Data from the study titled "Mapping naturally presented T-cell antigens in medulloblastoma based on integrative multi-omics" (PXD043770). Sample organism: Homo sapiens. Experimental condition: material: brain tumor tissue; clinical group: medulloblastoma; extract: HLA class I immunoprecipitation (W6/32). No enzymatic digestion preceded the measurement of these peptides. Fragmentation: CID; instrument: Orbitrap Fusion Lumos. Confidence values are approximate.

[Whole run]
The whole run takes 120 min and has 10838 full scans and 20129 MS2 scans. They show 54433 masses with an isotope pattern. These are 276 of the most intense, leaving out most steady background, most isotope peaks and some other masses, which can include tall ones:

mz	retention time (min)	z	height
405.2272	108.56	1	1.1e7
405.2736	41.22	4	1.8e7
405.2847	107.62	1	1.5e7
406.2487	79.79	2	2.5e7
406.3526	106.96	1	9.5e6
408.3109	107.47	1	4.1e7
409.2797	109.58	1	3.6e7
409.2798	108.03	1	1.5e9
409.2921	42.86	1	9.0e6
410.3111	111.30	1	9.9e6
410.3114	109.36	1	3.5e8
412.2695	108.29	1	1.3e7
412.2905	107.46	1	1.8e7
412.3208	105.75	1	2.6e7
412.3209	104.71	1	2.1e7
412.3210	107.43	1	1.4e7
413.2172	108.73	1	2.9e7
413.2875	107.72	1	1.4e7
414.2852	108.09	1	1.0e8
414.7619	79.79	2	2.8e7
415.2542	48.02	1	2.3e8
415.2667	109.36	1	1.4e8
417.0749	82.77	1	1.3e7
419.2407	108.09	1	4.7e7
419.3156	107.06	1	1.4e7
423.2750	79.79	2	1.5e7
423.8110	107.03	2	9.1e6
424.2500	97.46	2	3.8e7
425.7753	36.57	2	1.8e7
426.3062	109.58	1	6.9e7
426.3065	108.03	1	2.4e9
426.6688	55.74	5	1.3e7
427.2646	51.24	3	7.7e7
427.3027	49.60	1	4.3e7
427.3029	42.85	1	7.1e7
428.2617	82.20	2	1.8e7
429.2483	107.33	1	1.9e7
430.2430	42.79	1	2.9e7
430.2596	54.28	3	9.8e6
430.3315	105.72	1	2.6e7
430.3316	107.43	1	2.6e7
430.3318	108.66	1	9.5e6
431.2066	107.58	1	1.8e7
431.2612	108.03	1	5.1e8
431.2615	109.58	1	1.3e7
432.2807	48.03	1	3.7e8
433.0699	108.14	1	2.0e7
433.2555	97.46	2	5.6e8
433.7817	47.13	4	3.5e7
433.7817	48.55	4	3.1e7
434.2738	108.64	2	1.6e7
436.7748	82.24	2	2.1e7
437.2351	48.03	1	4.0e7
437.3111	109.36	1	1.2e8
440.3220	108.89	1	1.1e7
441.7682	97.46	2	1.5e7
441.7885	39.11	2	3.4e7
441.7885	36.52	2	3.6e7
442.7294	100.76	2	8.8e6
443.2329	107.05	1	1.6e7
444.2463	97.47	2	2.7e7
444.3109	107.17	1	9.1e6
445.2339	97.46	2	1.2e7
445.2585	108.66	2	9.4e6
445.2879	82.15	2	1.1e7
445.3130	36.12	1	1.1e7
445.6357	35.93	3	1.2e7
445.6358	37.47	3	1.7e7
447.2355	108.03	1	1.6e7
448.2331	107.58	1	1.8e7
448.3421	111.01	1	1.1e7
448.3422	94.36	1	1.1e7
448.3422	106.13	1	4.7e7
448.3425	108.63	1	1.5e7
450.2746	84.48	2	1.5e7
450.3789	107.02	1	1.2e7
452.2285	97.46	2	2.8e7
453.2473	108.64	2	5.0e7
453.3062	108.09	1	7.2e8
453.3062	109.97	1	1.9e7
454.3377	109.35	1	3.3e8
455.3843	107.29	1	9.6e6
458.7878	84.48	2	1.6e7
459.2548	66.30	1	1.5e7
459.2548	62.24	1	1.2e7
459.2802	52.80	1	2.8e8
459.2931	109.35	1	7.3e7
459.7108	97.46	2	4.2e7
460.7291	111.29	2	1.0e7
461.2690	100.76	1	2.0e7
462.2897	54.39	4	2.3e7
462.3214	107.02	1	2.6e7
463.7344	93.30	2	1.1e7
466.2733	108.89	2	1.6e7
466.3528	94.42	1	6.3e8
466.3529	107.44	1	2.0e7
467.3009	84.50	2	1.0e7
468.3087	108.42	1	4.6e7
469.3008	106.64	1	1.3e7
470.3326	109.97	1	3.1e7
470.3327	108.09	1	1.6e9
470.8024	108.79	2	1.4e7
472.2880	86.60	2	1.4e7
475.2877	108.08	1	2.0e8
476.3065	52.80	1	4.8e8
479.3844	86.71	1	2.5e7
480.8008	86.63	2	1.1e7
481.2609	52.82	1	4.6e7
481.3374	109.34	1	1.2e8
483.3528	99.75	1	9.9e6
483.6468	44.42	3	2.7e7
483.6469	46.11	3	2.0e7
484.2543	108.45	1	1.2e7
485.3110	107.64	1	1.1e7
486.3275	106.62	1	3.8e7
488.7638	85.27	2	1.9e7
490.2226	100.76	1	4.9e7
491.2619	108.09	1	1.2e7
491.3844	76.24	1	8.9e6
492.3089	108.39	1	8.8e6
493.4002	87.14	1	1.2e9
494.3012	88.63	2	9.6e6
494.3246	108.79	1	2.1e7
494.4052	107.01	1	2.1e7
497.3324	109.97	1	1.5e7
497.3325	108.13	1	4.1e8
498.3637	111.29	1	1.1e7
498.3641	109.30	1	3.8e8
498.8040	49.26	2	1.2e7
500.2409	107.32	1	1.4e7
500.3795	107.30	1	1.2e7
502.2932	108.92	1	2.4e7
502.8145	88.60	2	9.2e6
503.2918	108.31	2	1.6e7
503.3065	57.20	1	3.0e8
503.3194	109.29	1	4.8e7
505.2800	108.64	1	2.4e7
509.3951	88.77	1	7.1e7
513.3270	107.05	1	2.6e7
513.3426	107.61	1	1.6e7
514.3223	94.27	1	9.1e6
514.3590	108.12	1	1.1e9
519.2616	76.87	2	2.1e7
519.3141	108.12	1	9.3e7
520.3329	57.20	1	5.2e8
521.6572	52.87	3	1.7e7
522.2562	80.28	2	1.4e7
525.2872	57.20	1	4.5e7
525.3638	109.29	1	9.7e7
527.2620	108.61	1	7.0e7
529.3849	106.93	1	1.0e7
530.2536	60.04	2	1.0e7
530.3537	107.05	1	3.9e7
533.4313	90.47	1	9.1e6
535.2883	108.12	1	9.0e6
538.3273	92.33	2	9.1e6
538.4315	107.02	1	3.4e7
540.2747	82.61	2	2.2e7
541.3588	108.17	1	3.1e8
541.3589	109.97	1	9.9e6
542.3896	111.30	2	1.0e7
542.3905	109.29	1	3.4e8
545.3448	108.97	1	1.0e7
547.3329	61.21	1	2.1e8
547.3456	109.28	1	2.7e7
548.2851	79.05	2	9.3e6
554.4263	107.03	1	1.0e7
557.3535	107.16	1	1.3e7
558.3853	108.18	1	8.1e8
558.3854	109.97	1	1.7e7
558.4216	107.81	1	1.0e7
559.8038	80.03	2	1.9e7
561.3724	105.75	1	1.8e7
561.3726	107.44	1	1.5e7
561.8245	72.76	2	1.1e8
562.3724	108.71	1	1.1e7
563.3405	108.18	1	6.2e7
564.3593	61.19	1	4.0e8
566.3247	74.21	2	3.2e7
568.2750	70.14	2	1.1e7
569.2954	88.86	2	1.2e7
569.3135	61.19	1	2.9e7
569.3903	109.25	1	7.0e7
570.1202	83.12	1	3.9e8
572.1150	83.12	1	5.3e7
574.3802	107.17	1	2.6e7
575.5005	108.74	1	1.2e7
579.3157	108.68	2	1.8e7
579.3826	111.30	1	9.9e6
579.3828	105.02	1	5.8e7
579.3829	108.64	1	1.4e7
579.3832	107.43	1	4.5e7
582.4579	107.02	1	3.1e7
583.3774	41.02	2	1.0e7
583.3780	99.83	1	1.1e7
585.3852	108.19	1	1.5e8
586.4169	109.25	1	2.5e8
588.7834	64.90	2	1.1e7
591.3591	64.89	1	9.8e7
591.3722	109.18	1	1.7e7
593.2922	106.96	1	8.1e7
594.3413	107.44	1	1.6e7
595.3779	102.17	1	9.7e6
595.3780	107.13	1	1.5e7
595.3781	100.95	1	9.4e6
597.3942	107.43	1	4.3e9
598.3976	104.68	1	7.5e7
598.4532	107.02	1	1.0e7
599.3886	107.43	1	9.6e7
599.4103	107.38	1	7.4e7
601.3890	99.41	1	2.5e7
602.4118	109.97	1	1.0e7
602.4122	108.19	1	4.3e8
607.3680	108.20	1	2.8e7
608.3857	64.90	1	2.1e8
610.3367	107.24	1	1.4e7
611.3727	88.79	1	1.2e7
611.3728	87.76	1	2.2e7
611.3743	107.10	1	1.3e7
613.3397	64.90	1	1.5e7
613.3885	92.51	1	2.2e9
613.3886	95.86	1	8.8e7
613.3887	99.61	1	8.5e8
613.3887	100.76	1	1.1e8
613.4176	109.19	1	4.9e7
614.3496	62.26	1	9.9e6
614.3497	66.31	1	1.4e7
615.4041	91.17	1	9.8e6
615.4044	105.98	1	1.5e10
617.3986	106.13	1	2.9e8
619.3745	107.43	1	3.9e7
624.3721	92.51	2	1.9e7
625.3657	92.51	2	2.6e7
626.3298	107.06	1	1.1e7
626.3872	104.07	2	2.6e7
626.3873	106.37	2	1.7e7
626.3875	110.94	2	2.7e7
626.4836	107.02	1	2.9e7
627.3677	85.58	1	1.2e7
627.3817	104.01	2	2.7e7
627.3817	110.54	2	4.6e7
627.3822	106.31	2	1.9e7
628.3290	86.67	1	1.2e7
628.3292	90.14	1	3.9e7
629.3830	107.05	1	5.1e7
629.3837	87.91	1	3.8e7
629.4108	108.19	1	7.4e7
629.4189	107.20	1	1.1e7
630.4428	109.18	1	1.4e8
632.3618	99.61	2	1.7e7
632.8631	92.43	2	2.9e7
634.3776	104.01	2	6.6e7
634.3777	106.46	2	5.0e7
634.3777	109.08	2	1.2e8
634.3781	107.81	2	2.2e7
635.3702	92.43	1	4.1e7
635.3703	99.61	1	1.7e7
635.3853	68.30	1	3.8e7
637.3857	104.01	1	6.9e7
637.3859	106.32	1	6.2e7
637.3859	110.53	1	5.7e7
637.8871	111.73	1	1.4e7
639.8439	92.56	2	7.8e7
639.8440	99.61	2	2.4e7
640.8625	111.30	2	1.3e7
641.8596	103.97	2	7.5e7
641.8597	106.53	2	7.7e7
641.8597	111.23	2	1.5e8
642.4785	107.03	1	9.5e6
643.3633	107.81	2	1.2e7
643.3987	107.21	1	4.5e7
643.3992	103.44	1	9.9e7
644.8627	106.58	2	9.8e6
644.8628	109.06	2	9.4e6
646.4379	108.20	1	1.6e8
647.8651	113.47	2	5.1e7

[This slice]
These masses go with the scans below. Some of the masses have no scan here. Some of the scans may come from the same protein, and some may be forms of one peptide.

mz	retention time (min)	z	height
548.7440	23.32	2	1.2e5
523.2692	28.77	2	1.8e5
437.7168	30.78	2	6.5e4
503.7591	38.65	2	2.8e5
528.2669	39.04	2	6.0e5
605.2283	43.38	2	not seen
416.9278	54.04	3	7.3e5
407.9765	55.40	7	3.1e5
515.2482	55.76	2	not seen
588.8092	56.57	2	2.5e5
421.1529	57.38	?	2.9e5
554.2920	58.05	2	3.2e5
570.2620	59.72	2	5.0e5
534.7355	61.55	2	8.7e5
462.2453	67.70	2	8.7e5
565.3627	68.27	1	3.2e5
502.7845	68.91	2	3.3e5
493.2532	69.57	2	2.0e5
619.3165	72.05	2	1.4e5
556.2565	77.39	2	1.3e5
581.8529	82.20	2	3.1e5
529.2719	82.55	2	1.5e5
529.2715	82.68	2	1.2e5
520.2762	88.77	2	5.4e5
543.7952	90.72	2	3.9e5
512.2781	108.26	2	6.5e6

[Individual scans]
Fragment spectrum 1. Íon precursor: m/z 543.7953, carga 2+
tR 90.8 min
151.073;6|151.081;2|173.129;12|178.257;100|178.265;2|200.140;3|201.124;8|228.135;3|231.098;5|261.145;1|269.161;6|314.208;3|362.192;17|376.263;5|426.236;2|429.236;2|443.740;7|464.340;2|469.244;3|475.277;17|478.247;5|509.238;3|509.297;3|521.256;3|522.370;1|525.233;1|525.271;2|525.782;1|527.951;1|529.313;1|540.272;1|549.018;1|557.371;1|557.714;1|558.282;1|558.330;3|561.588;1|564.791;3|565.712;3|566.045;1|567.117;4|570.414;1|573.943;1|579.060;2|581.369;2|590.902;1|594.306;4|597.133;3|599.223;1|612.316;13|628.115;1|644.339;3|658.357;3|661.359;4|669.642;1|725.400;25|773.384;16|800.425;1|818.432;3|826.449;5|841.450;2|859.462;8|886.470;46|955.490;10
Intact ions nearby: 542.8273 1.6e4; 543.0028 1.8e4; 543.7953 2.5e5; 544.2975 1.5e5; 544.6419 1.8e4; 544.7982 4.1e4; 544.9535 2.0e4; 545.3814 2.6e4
Interpreted peaks: y2 +HI (269.161), y4 +FL (529.313), y5 +E (658.357), y6 +D (773.384), y7 +I (886.470), y7^2 (443.740), b2 +SI (201.124), b3 +I (314.208), b4 +D (429.236), b5 +E (558.282), b7 +FL (818.432), b8 +H (955.490), b8^2 (478.247), b5-H2O (540.272), b7-H2O (800.425), b8-H2O^2 (469.244), a2 (173.129)
Proposed sequence: SIIDEFLHI
Confidence in the match: 0.99
Protein: Eukaryotic translation initiation factor 4 gamma 3 (EIF4G3, O43432)
Apparently also in the isolation window: NIPTWLTEL, 2+, precursor 543.80. Ions: b2 (228.135), y2 (261.145), y3 (362.192), b4 (426.236), y4 (475.277), b5 (612.316), y5 (661.359), b6 (725.400), b7 (826.449), y7 (859.462)

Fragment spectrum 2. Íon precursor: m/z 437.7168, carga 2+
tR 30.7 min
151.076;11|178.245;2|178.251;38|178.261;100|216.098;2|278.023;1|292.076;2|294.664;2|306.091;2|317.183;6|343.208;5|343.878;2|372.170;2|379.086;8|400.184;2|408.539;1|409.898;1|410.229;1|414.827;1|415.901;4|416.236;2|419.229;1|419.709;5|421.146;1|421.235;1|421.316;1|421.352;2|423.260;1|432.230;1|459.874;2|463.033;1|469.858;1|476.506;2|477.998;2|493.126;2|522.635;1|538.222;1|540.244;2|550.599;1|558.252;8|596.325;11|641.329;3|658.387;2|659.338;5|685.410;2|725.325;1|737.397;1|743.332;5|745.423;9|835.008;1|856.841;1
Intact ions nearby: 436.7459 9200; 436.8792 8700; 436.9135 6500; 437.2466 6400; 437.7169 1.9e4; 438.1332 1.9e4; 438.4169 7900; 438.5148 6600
Interpreted peaks: y3 +NAL (317.183), y7 (659.338), b2 +NT (216.098), b4 +PS (400.184), b6 +GT (558.252), b8 +NA (743.332), y7-H2O (641.329), b6-H2O (540.244), b8-H2O (725.325)
Proposed sequence: NTPSGTNAL
Confidence in the match: 0.90
Protein: CUGBP Elav-like family member 1 (CELF1, Q92879)

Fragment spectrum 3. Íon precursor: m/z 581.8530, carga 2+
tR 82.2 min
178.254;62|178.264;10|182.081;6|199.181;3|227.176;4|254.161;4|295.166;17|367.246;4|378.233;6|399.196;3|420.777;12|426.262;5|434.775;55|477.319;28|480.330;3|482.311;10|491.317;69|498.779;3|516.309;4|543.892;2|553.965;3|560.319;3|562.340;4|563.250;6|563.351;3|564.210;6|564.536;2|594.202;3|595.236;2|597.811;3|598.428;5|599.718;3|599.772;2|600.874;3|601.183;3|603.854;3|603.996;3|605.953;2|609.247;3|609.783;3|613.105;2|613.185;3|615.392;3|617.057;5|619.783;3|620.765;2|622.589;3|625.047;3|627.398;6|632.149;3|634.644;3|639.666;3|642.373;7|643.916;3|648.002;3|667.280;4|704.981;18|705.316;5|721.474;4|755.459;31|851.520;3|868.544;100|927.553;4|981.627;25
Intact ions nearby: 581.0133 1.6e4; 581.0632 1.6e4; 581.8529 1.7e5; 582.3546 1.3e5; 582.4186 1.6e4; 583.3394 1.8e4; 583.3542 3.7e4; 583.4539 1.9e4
Interpreted peaks: y1 +Y (182.081), y2 +L (295.166), b3 +IPR (367.246), b4 +I (480.330), b5 +F (627.398), b6 +Q (755.459), b6^2 (378.233), b7 +I (868.544), b7^2 (434.775), b8 +L (981.627), b8^2 (491.317), b7-NH3 (851.520), b7-NH3^2 (426.262), b8-H2O^2 (482.311), internal IL-CO (199.181), internal IL (227.176), internal PR (254.161), internal PRIFQ (642.373)
Proposed sequence: IPRIFQILY
Confidence in the match: 0.99
Protein: Rho-associated protein kinase 2 (ROCK2, O75116)

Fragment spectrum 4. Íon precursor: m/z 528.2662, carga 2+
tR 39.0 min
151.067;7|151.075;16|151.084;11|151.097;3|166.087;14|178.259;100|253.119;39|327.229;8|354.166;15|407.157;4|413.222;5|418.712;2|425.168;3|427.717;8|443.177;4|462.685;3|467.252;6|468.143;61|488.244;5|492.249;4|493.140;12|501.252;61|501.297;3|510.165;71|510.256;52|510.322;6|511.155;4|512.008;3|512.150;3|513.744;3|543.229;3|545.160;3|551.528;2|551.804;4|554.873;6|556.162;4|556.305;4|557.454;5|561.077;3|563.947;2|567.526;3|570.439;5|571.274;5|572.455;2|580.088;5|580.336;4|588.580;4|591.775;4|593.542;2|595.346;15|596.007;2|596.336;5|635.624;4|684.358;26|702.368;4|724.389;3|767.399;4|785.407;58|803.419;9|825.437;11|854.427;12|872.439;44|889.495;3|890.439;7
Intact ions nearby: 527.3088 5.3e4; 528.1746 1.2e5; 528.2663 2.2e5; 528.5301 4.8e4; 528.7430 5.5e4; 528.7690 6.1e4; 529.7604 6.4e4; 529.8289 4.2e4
Interpreted peaks: y1 +F (166.087), y2 +S (253.119), y3 +T (354.166), y4 +I (467.252), y5 +K (595.346), y6 +E (724.389), y7 +T (825.437), y7^2 (413.222), b6 (702.368), b7 +T (803.419), b4-H2O (443.177), b5-H2O (571.274), b6-H2O (684.358), b7-H2O (785.407), b8-H2O (872.439)
Proposed sequence: ETTEKITSF
Confidence in the match: 0.99
Protein: Microtubule-associated protein 1B (MAP1B, P46821)

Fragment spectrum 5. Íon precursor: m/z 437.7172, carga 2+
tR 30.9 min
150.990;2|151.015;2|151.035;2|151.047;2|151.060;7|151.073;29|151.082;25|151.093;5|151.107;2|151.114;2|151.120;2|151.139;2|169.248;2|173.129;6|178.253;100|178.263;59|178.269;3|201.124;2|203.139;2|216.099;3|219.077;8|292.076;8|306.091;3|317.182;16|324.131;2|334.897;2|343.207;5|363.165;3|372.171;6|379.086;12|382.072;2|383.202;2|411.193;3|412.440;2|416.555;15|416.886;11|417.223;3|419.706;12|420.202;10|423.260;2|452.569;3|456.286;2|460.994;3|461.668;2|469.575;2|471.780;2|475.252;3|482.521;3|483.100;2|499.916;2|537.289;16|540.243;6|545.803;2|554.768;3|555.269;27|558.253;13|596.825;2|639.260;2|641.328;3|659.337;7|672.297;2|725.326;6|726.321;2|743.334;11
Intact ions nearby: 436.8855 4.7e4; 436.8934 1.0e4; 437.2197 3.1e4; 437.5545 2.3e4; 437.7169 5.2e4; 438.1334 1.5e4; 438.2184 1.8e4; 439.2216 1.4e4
Same precursor as scan 2 and at about the same time. Recurring here: scan 2's b2, b6, b8, y3 and y7.
Interpreted peaks: y2 +AL (203.139), y3 +N (317.182), y5 +GT (475.252), y7 +PS (659.337), b2 +NT (216.099), b6 (558.253), b7 +N (672.297), b8 +A (743.334), y7-H2O (641.328), b6-H2O (540.243), b8-H2O (725.326)
Proposed sequence: NTPSGTNAL
Confidence in the match: 0.90
Protein: CUGBP Elav-like family member 1 (CELF1, Q92879)

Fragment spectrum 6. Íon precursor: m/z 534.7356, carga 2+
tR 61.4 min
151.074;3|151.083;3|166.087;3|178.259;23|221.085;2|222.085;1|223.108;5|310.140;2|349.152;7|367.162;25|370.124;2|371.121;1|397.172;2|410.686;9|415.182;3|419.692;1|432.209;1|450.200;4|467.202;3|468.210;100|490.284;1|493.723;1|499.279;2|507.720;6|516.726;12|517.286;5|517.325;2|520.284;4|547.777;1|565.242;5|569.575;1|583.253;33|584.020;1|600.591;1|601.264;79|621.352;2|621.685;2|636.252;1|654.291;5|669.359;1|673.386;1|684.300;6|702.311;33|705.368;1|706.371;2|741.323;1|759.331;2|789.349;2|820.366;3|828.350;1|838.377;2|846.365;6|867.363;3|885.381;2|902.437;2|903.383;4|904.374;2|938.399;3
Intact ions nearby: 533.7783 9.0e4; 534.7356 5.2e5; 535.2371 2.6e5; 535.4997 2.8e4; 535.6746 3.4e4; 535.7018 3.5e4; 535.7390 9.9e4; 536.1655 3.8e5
Interpreted peaks: y1 +F (166.087), y2 +G (223.108), y3 +S (310.140), y4 +G (367.162), y5 +T (468.210), y6 +W (654.291), y7 +S (741.323), y8 +P (838.377), b4 (415.182), b5 +W (601.264), b6 +T (702.311), b7 +G (759.331), b8 +S (846.365), b9 +G (903.383), y4-H2O (349.152), y5-H2O (450.200), y8-H2O (820.366), b4-H2O (397.172), b5-H2O (583.253), b6-H2O (684.300), b8-H2O (828.350), b9-H2O (885.381)
Proposed sequence: ETPSWTGSGF
Confidence in the match: 0.99
Protein: Laminin subunit beta-2 (LAMB2, P55268)

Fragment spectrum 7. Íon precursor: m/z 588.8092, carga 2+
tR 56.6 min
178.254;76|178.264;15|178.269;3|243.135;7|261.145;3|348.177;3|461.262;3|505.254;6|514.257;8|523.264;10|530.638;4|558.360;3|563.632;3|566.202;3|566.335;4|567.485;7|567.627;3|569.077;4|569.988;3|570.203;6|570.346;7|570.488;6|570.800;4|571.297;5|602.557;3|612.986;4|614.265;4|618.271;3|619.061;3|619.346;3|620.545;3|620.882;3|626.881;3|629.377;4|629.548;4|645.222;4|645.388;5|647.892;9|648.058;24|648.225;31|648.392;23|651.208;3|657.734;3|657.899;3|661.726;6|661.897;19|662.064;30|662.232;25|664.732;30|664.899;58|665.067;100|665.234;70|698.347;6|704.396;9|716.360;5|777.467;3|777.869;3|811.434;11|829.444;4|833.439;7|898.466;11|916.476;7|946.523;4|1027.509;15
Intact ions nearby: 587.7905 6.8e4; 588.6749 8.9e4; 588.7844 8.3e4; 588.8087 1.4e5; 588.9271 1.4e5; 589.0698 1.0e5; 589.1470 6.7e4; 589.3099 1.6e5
Interpreted peaks: y2 +EL (261.145), y3 +S (348.177), y4 +L (461.262), y6 +SR (704.396), y7 +E (833.439), y8 +I (946.523), b6 (716.360), b7 +L (829.444), b8 +S (916.476), b9^2 +E (523.264), y2-H2O (243.135), b6-H2O (698.347), b7-H2O (811.434), b8-H2O (898.466), b9-H2O (1027.509), b9-H2O^2 (514.257)
Proposed sequence: ETIESRLSEL
Confidence in the match: 0.85
Other candidates: ETIERSLSEL (0.05)
Protein: Heat shock factor protein 2 (HSF2, Q03933)

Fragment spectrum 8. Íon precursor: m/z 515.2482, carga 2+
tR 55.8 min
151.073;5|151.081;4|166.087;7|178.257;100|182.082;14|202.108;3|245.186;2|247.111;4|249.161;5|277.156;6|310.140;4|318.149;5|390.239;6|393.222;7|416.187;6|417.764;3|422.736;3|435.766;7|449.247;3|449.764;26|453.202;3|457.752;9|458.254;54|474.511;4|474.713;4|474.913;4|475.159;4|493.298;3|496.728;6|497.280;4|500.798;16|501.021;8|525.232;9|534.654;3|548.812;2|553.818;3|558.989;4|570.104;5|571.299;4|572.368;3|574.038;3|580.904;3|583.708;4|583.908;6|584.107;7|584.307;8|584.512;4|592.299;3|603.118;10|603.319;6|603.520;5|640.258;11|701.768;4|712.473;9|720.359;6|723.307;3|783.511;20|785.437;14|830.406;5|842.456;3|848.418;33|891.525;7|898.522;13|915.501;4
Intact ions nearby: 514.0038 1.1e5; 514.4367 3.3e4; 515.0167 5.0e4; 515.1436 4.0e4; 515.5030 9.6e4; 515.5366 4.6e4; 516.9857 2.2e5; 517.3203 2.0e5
Interpreted peaks: y1 +Y (182.082), y2 +Q (310.140), y5 +SGA (525.232), y6 +D (640.258), b2 +YL (277.156), b3 +I (390.239), b5 +DS (592.299), b7 +GA (720.359), b8 +Q (848.418), b8-H2O (830.406), a2 (249.161)
Proposed sequence: YLIDSGAQY
Confidence in the match: 0.99
Protein: Xaa-Pro aminopeptidase 1 (XPNPEP1, Q9NQW7)
Apparently also in the isolation window: VM[Oxidation]APRTLLL, 2+, precursor 515.31. Ions: y2 (245.186), b2 (247.111), b3 (318.149), y6 (712.473), y7 (783.511), b7 (785.437), b8 (898.522)

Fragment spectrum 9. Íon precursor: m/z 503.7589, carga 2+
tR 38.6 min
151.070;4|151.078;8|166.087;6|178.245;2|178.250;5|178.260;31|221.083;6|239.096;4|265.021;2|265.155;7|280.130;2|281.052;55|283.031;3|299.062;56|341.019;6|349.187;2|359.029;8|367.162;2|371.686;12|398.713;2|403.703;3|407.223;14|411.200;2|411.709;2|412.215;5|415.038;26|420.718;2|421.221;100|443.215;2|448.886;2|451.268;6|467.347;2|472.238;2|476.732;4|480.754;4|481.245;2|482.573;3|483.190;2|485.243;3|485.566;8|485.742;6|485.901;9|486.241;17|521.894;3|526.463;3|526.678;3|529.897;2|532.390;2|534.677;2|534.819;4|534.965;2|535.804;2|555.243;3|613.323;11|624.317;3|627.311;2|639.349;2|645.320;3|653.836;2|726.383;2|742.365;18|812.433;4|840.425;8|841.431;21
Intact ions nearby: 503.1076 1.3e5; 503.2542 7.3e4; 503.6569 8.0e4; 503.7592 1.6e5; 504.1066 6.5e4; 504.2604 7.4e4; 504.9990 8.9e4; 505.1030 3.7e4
Interpreted peaks: y1 +F (166.087), y2 +V (265.155), y6 (812.433), b5 (613.323), b6 +E (742.365), b6^2 (371.686), b7 +V (841.431), b7^2 (421.221), b7-H2O^2 (412.215)
Proposed sequence: GHRYVEVF
Confidence in the match: 0.98
Protein: Heterogeneous nuclear ribonucleoprotein H (HNRNPH1, P31943) (or a close relative)
Apparently also in the isolation window: THIVSTSNF, 2+, precursor 503.25. Ions: y2 (280.130), y3 (367.162), b4 (451.268), y5 (555.243), b6 (639.349), b7 (726.383), b8 (840.425)

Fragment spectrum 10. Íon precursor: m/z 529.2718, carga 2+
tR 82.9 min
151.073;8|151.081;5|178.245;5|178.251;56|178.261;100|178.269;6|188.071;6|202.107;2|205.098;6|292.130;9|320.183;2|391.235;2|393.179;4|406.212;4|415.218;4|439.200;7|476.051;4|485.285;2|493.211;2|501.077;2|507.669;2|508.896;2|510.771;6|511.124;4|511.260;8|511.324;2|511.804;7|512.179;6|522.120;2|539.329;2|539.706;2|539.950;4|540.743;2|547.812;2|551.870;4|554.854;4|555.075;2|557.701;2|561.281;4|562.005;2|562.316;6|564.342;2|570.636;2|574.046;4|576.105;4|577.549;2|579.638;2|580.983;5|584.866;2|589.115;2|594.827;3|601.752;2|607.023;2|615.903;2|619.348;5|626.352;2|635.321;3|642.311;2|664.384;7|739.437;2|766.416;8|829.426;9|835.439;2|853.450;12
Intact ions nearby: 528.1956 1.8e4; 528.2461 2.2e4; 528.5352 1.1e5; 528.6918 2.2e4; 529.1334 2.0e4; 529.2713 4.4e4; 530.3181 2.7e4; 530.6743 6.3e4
Interpreted peaks: y1 +W (205.098), y2 +S (292.130), y3 +F (439.200), y5 +PV (635.321), y7 +PP (829.426), b6 (619.348), b7 +F (766.416), b8 +S (853.450), b8-H2O (835.439)
Proposed sequence: EVPPPVFSW
Confidence in the match: 0.99
Protein: A disintegrin and metalloproteinase with thrombospondin motifs 7 (ADAMTS7, Q9UKP4)

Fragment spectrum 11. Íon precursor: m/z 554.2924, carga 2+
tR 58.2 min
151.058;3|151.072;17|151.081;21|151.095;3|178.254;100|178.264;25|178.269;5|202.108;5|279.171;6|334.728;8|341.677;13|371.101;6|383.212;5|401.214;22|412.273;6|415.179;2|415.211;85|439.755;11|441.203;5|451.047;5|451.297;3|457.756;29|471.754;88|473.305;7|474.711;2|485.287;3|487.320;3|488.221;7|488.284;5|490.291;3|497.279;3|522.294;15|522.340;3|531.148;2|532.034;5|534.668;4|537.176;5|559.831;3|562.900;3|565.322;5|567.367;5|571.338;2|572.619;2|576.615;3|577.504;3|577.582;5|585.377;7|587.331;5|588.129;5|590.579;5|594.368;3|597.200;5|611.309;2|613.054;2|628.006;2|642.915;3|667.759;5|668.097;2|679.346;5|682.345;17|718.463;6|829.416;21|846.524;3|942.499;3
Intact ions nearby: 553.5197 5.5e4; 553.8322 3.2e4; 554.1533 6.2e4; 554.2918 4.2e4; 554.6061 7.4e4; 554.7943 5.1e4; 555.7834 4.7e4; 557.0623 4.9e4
Interpreted peaks: y2 +LF (279.171), y4 +AF (497.279), b3 +M[Oxidation]RH (441.203), b5 +LG (611.309), b6 +A (682.345), b6^2 (341.677), b7 +F (829.416), b7^2 (415.211), b8 +L (942.499), b8^2 (471.754), b4-CH4SO (490.291), precursor-CH4SO^2 (522.294)
Proposed sequence: M[Oxidation]RHLGAFLF
Confidence in the match: 0.99
Protein: Transcobalamin-2 (TCN2, P20062)

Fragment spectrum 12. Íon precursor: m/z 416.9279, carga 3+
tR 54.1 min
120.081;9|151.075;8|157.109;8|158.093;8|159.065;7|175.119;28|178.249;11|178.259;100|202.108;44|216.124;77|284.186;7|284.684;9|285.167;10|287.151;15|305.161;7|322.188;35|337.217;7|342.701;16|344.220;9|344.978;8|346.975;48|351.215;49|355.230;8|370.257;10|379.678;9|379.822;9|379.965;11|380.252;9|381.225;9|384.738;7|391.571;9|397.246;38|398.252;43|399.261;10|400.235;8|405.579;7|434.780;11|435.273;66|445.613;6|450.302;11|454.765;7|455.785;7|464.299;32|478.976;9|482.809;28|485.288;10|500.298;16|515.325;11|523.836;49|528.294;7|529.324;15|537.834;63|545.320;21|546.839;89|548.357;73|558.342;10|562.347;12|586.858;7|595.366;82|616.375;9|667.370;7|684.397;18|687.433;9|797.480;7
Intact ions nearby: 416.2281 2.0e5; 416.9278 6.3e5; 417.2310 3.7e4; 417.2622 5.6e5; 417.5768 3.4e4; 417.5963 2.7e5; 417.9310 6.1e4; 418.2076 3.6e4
Interpreted peaks: y1 +R (175.119), y2 +F (322.188), y3 +L (435.273), y4 +I (548.357), y7^2 +LFR (482.809), y8^2 +Q (546.839), b2 +RQ (285.167), b3 +L (398.252), b4 +F (545.320), b5^2 +R (351.215), b7^2 +IL (464.299), b8^2 +F (537.834), y1-H2O (157.109), y1-NH3 (158.093), y2-NH3 (305.161), y5-NH3 (687.433), y5-NH3^2 (344.220), b3-NH3 (381.225), b4-NH3 (528.294), b5-NH3 (684.397), b5-NH3^2 (342.701), b6-NH3 (797.480), b7-NH3^2 (455.785), b8-NH3^2 (529.324), a3 (370.257), imm(F) (120.081)
Proposed sequence: RQLFRILFR
Confidence in the match: 0.99
Protein: Casein kinase I isoform alpha-like (CSNK1A1L, Q8N752) (or a close relative)

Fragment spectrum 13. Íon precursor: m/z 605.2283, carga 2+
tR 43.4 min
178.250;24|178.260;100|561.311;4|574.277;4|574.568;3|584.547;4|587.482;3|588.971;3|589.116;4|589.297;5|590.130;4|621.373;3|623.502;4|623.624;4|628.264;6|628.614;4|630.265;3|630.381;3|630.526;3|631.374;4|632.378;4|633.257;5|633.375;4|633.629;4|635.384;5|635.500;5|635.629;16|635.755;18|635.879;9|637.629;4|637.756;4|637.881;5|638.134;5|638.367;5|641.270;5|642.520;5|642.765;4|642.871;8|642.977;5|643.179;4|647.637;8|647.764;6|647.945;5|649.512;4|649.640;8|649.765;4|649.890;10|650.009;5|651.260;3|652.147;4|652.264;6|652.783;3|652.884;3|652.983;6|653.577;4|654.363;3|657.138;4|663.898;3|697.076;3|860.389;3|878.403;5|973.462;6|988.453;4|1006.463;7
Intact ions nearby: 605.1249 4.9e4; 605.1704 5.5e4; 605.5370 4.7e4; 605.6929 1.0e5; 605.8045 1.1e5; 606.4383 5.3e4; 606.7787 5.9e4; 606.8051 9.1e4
Interpreted peaks: none
Proposed sequence: no confident match

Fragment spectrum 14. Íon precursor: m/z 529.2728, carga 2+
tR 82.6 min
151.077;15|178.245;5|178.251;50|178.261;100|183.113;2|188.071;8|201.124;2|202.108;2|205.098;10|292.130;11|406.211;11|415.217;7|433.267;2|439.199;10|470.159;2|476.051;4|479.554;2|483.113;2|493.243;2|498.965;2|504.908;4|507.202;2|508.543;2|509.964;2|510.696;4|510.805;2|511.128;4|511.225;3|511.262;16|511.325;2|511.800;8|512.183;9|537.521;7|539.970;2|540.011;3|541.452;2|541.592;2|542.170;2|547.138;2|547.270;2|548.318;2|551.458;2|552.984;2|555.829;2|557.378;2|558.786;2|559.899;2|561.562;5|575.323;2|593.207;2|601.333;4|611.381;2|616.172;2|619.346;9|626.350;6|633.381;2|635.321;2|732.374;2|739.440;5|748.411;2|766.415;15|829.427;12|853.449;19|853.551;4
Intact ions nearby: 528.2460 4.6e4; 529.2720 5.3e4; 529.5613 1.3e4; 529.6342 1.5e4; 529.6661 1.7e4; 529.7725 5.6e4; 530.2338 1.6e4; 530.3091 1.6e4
Same precursor as scan 10 and at about the same time. The peaks in common include scan 10's b6, b7, b8, y1, y2, y3, y5 and y7.
Interpreted peaks: y1 +W (205.098), y2 +S (292.130), y3 +F (439.199), y5 +PV (635.321), y6 +P (732.374), y7 +P (829.427), b6 (619.346), b7 +F (766.415), b8 +S (853.449), b6-H2O (601.333), b7-H2O (748.411), a2 (201.124)
Proposed sequence: EVPPPVFSW
Confidence in the match: 0.99
Protein: A disintegrin and metalloproteinase with thrombospondin motifs 7 (ADAMTS7, Q9UKP4)

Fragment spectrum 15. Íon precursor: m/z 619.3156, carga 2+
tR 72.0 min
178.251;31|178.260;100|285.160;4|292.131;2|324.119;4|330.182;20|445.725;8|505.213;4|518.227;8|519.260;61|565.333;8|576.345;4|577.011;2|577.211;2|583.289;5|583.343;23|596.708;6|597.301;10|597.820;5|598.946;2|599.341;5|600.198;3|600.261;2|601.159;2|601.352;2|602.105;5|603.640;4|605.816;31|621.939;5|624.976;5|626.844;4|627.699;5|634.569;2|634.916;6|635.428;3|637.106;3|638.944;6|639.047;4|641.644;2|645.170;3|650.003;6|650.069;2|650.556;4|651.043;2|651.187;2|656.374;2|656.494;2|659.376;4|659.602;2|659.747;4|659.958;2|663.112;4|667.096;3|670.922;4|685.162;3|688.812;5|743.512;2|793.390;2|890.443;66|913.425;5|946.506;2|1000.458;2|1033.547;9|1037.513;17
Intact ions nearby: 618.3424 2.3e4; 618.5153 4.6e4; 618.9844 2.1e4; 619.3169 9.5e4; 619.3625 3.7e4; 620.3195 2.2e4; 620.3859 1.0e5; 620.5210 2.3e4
Interpreted peaks: y2 +SW (292.131), y4 +PE (518.227), y6 +FK (793.390), y7 +P (890.443), y7^2 (445.725), y8 +F (1037.513), y8^2 (519.260), b8 (946.506), b9 +S (1033.547), b3-H2O (330.182)
Proposed sequence: VTFPFKPESW
Confidence in the match: 0.99
Protein: Eukaryotic translation initiation factor 4 gamma 3 (EIF4G3, O43432)

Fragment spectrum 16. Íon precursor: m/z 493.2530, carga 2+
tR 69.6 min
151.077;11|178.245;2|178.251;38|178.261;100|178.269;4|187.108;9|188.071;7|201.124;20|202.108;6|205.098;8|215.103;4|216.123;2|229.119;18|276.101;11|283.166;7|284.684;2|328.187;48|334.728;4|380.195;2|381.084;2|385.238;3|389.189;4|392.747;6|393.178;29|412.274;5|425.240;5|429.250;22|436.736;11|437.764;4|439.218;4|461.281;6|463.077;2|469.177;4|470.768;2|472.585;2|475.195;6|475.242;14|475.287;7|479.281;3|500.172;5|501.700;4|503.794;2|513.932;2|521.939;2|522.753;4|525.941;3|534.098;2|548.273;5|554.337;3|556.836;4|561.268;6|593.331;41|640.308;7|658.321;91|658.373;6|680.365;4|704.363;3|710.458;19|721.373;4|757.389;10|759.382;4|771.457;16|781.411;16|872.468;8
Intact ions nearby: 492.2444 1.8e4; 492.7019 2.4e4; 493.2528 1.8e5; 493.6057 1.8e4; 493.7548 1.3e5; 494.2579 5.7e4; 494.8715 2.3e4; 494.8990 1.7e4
Interpreted peaks: y1 +W (205.098), y3 +ST (393.178), y5 +PA (561.268), y6 +P (658.321), y7 +V (757.389), b2 +DI (229.119), b3 +V (328.187), b4 +P (425.240), b6 +PA (593.331), b7 +S (680.365), b8 +T (781.411), y6-H2O (640.308), a2 (201.124)
Proposed sequence: DIVPPASTW
Confidence in the match: 0.99
Protein: Elongation factor 1-gamma (EEF1G, P26641)

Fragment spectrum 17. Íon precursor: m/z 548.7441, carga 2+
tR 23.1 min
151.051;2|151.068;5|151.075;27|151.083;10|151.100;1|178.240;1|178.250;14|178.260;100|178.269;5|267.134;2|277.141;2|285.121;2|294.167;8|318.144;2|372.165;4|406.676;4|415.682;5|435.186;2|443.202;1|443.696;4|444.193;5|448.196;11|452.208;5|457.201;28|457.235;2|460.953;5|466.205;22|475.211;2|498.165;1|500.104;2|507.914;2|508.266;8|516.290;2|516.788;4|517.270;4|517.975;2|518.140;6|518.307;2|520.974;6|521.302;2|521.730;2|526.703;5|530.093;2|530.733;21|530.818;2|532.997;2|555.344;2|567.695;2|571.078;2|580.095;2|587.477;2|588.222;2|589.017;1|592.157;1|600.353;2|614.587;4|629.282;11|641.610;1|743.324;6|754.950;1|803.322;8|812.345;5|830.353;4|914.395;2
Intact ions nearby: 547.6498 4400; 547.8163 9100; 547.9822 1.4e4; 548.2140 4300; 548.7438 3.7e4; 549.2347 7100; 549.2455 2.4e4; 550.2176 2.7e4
Interpreted peaks: y2 +TF (267.134), y8 (803.322), b2 +HR (294.167), b3 +Y (457.235), b5 +GD (629.282), b7 +GG (743.324), b7^2 (372.165), b8 +S (830.353), b8^2 (415.682), b9^2 +T (466.205), b2-NH3 (277.141), b8-H2O (812.345), b8-H2O^2 (406.676), b9-H2O^2 (457.201)
Proposed sequence: HRYGDGGSTF
Confidence in the match: 0.99
Protein: Heterogeneous nuclear ribonucleoprotein H (HNRNPH1, P31943)

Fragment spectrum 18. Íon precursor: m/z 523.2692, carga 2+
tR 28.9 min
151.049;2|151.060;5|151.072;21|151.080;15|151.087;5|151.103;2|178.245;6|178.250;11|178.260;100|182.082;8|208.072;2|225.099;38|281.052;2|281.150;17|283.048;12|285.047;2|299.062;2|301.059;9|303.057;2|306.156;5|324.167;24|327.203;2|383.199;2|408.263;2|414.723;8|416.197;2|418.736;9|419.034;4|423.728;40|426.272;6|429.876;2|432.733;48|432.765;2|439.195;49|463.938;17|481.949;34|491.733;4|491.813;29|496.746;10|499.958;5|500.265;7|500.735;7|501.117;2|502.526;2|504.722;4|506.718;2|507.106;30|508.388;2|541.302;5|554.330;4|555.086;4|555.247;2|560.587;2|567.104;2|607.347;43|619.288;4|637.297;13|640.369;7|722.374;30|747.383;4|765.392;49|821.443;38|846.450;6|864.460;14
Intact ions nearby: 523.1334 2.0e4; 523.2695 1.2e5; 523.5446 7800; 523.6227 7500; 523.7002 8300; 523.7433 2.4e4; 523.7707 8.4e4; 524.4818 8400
Interpreted peaks: y1 +Y (182.082), y2 +V (281.150), y5 +PTK (607.347), y6 +D (722.374), y7 +V (821.443), b2 +SH (225.099), b3 +V (324.167), b4 +D (439.195), b6 +PT (637.297), b7 +K (765.392), b7^2 (383.199), b8 +V (864.460), b8^2 (432.733), b3-H2O (306.156), b6-H2O (619.288), b7-H2O (747.383), b8-H2O (846.450), b8-H2O^2 (423.728), internal PTK (327.203), internal PTKV (426.272)
Proposed sequence: SHVDPTKVY
Confidence in the match: 0.99
Protein: Tight junction protein 1 (TJP1, Q07157)

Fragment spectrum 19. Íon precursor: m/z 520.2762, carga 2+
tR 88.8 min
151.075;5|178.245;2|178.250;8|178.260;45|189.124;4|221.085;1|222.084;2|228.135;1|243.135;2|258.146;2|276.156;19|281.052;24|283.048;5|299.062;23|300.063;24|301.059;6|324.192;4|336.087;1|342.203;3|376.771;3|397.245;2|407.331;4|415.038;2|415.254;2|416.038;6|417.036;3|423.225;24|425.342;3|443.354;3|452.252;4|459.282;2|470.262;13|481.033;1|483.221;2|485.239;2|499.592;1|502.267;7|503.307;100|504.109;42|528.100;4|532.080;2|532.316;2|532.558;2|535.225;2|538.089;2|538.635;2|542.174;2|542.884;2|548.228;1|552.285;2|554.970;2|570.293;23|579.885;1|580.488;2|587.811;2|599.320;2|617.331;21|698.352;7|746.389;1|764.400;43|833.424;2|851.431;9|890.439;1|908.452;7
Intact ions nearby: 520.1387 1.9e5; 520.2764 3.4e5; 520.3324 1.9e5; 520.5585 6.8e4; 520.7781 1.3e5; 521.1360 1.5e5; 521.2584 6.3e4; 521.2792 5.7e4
Interpreted peaks: y2 +GL (189.124), y3 +S (276.156), y4 +F (423.225), y5 +F (570.293), y6 +Q (698.352), b2 +EI (243.135), b3 +V (342.203), b4 +Q (470.262), b5 +F (617.331), b6 +F (764.400), b7 +S (851.431), b8 +G (908.452), y3-H2O (258.146), y5-H2O (552.285), b3-H2O (324.192), b4-H2O (452.252), b5-H2O (599.320), b6-H2O (746.389), b7-H2O (833.424), b8-H2O (890.439)
Proposed sequence: EIVQFFSGL
Confidence in the match: 0.99
Protein: Heterogeneous nuclear ribonucleoprotein H (HNRNPH1, P31943) (or a close relative)

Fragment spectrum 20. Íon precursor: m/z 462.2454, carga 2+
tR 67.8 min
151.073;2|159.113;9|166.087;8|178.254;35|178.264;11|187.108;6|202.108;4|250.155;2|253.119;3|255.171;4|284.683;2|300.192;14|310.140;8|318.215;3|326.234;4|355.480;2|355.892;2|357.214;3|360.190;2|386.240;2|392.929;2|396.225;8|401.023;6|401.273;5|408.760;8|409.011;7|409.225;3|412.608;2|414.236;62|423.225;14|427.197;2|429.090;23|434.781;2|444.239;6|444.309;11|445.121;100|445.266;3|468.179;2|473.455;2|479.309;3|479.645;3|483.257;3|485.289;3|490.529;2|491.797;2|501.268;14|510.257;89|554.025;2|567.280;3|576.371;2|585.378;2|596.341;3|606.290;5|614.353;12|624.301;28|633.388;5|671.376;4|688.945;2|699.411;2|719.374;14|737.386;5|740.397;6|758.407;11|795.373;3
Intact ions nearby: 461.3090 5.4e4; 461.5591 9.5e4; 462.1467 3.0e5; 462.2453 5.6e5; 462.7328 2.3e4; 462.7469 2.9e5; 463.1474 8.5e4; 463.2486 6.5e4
Interpreted peaks: y1 +F (166.087), y2 +S (253.119), y3 +G (310.140), y4 +L (423.225), y5 +S (510.257), y6 +G (567.280), y7 +G (624.301), y8 +I (737.386), b2 +SV (187.108), b3 +I (300.192), b4 +G (357.214), b5 +G (414.236), b6 +S (501.268), b7 +L (614.353), b8 +G (671.376), b9 +S (758.407), y7-H2O (606.290), y8-H2O (719.374), b5-H2O (396.225), b6-H2O (483.257), b7-H2O (596.341), b9-H2O (740.397), a2 (159.113), a5 (386.240)
Proposed sequence: SVIGGSLGSF
Confidence in the match: 0.99
Protein: Cyclin-dependent kinase 17 (CDK17, Q00537)

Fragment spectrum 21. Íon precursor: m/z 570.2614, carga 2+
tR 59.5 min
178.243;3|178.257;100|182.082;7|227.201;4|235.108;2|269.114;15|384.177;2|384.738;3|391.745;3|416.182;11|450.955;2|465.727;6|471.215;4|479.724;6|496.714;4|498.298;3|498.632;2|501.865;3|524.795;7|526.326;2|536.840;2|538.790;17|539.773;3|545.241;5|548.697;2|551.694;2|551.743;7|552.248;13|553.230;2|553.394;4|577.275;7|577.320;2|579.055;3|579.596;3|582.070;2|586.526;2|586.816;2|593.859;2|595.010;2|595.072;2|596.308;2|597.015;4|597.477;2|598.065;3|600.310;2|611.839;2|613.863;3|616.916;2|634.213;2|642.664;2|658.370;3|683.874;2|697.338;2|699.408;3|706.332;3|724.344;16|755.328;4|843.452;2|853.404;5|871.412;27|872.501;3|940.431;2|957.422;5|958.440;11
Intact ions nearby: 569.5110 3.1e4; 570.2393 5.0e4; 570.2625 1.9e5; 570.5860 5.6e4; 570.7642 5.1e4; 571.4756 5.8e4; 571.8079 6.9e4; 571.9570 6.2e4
Interpreted peaks: y1 +Y (182.082), y2 +S (269.114), y3 +F (416.182), b5 (577.275), b6 +F (724.344), b7 +F (871.412), b8 +S (958.440), b8^2 (479.724), y4-H2O (545.241), b6-H2O (706.332), b7-H2O (853.404), b8-H2O (940.431), b8-NH3^2 (471.215)
Proposed sequence: EHNPVFFSY
Confidence in the match: 0.99
Protein: Xaa-Pro aminopeptidase 1 (XPNPEP1, Q9NQW7)

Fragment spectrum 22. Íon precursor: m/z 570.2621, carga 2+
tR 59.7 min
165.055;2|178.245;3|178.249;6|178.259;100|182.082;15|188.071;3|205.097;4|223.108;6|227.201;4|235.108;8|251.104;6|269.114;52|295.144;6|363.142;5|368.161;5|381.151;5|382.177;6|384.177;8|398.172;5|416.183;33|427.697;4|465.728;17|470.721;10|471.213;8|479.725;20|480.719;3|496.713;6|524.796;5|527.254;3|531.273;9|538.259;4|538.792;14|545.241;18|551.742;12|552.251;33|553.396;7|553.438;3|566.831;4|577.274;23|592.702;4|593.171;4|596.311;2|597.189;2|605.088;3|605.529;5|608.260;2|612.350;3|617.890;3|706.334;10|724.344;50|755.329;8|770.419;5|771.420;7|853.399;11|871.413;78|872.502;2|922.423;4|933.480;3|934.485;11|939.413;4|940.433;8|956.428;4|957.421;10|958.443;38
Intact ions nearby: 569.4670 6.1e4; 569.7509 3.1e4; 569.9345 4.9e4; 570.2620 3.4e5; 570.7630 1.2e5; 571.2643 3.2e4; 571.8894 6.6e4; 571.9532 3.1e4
The same precursor as scan 21 and at about the same time. Recurring here: scan 21's b5, b6, b7, b8, b8^2, y1, y2 and y3.
Interpreted peaks: y1 +Y (182.082), y2 +S (269.114), y3 +F (416.183), b3 +EHN (381.151), b5 +PV (577.274), b6 +F (724.344), b7 +F (871.413), b8 +S (958.443), b8^2 (479.725), y2-H2O (251.104), y3-H2O (398.172), y4-H2O (545.241), b3-H2O (363.142), b6-H2O (706.334), b7-H2O (853.399), b7-NH3^2 (427.697), b8-H2O (940.433), b8-H2O^2 (470.721), b8-NH3^2 (471.213), internal FS (235.108), internal FF (295.144), internal FFS (382.177)
Proposed sequence: EHNPVFFSY
Confidence in the match: 0.99
Protein: Xaa-Pro aminopeptidase 1 (XPNPEP1, Q9NQW7)

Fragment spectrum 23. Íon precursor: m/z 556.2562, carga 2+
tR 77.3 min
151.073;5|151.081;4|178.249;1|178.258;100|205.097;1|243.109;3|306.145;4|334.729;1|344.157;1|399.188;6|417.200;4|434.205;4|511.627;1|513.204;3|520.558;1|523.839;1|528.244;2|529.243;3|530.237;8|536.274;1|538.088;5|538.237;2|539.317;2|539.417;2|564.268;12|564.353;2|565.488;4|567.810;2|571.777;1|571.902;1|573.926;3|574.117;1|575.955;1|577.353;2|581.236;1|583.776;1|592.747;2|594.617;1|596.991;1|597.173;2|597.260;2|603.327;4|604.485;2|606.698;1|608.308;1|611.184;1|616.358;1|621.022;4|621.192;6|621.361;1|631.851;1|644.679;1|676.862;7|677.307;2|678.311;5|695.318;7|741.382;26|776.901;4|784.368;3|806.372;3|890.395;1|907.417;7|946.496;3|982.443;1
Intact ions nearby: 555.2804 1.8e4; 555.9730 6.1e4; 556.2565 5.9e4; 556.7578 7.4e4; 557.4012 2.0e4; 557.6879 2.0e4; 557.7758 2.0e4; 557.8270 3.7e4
Interpreted peaks: y1 +W (205.097), y2 +T (306.145), y3 +Q (434.205), y5 +FN (695.318), b4 (417.200), b5 +F (564.268), b6 +N (678.311), b7 +Q (806.372), b8 +T (907.417), y4-H2O (530.237), y5-H2O (677.307), b4-H2O (399.188), b8-NH3 (890.395), a5 (536.274), internal NQT (344.157)
Proposed sequence: DTSIFNQTW
Confidence in the match: 0.99
Protein: Maspardin (SPG21, Q9NZD8)

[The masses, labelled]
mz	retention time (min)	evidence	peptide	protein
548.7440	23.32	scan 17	HRYGDGGSTF	HNRNPH1
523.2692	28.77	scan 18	SHVDPTKVY	TJP1
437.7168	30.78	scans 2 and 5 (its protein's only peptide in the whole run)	NTPSGTNAL	CELF1 (rests on one peptide)
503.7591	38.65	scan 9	GHRYVEVF	HNRNPH1 (or a close relative)
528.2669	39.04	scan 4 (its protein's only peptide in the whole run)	ETTEKITSF	MAP1B (rests on one peptide)
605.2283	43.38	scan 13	unknown	-
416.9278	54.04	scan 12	RQLFRILFR	CSNK1A1L (or a close relative)
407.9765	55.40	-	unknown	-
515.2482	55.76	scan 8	YLIDSGAQY	XPNPEP1
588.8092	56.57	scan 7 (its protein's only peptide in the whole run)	ETIESRLSEL	HSF2 (rests on one peptide)
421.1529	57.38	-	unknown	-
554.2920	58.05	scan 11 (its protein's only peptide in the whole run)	M[Oxidation]RHLGAFLF	TCN2 (rests on one peptide)
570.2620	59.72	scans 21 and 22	EHNPVFFSY	XPNPEP1
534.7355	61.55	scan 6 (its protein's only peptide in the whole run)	ETPSWTGSGF	LAMB2 (rests on one peptide)
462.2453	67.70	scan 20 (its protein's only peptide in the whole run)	SVIGGSLGSF	CDK17 (rests on one peptide)
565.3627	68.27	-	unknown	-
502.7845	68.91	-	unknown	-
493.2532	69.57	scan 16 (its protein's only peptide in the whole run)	DIVPPASTW	EEF1G (rests on one peptide)
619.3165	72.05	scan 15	VTFPFKPESW	EIF4G3
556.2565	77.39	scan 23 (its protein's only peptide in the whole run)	DTSIFNQTW	SPG21 (rests on one peptide)
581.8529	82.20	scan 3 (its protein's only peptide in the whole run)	IPRIFQILY	ROCK2 (rests on one peptide)
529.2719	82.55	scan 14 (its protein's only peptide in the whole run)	EVPPPVFSW	ADAMTS7 (rests on one peptide)
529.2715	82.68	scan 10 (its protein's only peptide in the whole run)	EVPPPVFSW	ADAMTS7 (rests on one peptide)
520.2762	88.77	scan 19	EIVQFFSGL	HNRNPH1 (or a close relative)
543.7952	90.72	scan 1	SIIDEFLHI	EIF4G3
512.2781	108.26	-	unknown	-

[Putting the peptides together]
- Scans 1 and 15: 2 peptides of Eukaryotic translation initiation factor 4 gamma 3 (EIF4G3, O43432). These scans cover residues 604-613 and 1228-1236 of its 1585 residues.
- Scans 8, 21 and 22: 2 peptides of Xaa-Pro aminopeptidase 1 (XPNPEP1, Q9NQW7). These scans cover residues 217-225 and 412-420 of its 623 residues.
- Scans 9, 17 and 19: 3 peptides of Heterogeneous nuclear ribonucleoprotein H (HNRNPH1, P31943). These scans cover residues 79-86, 126-134 and 274-283 of its 449 residues. 2 of the peptides could also come from a close relative.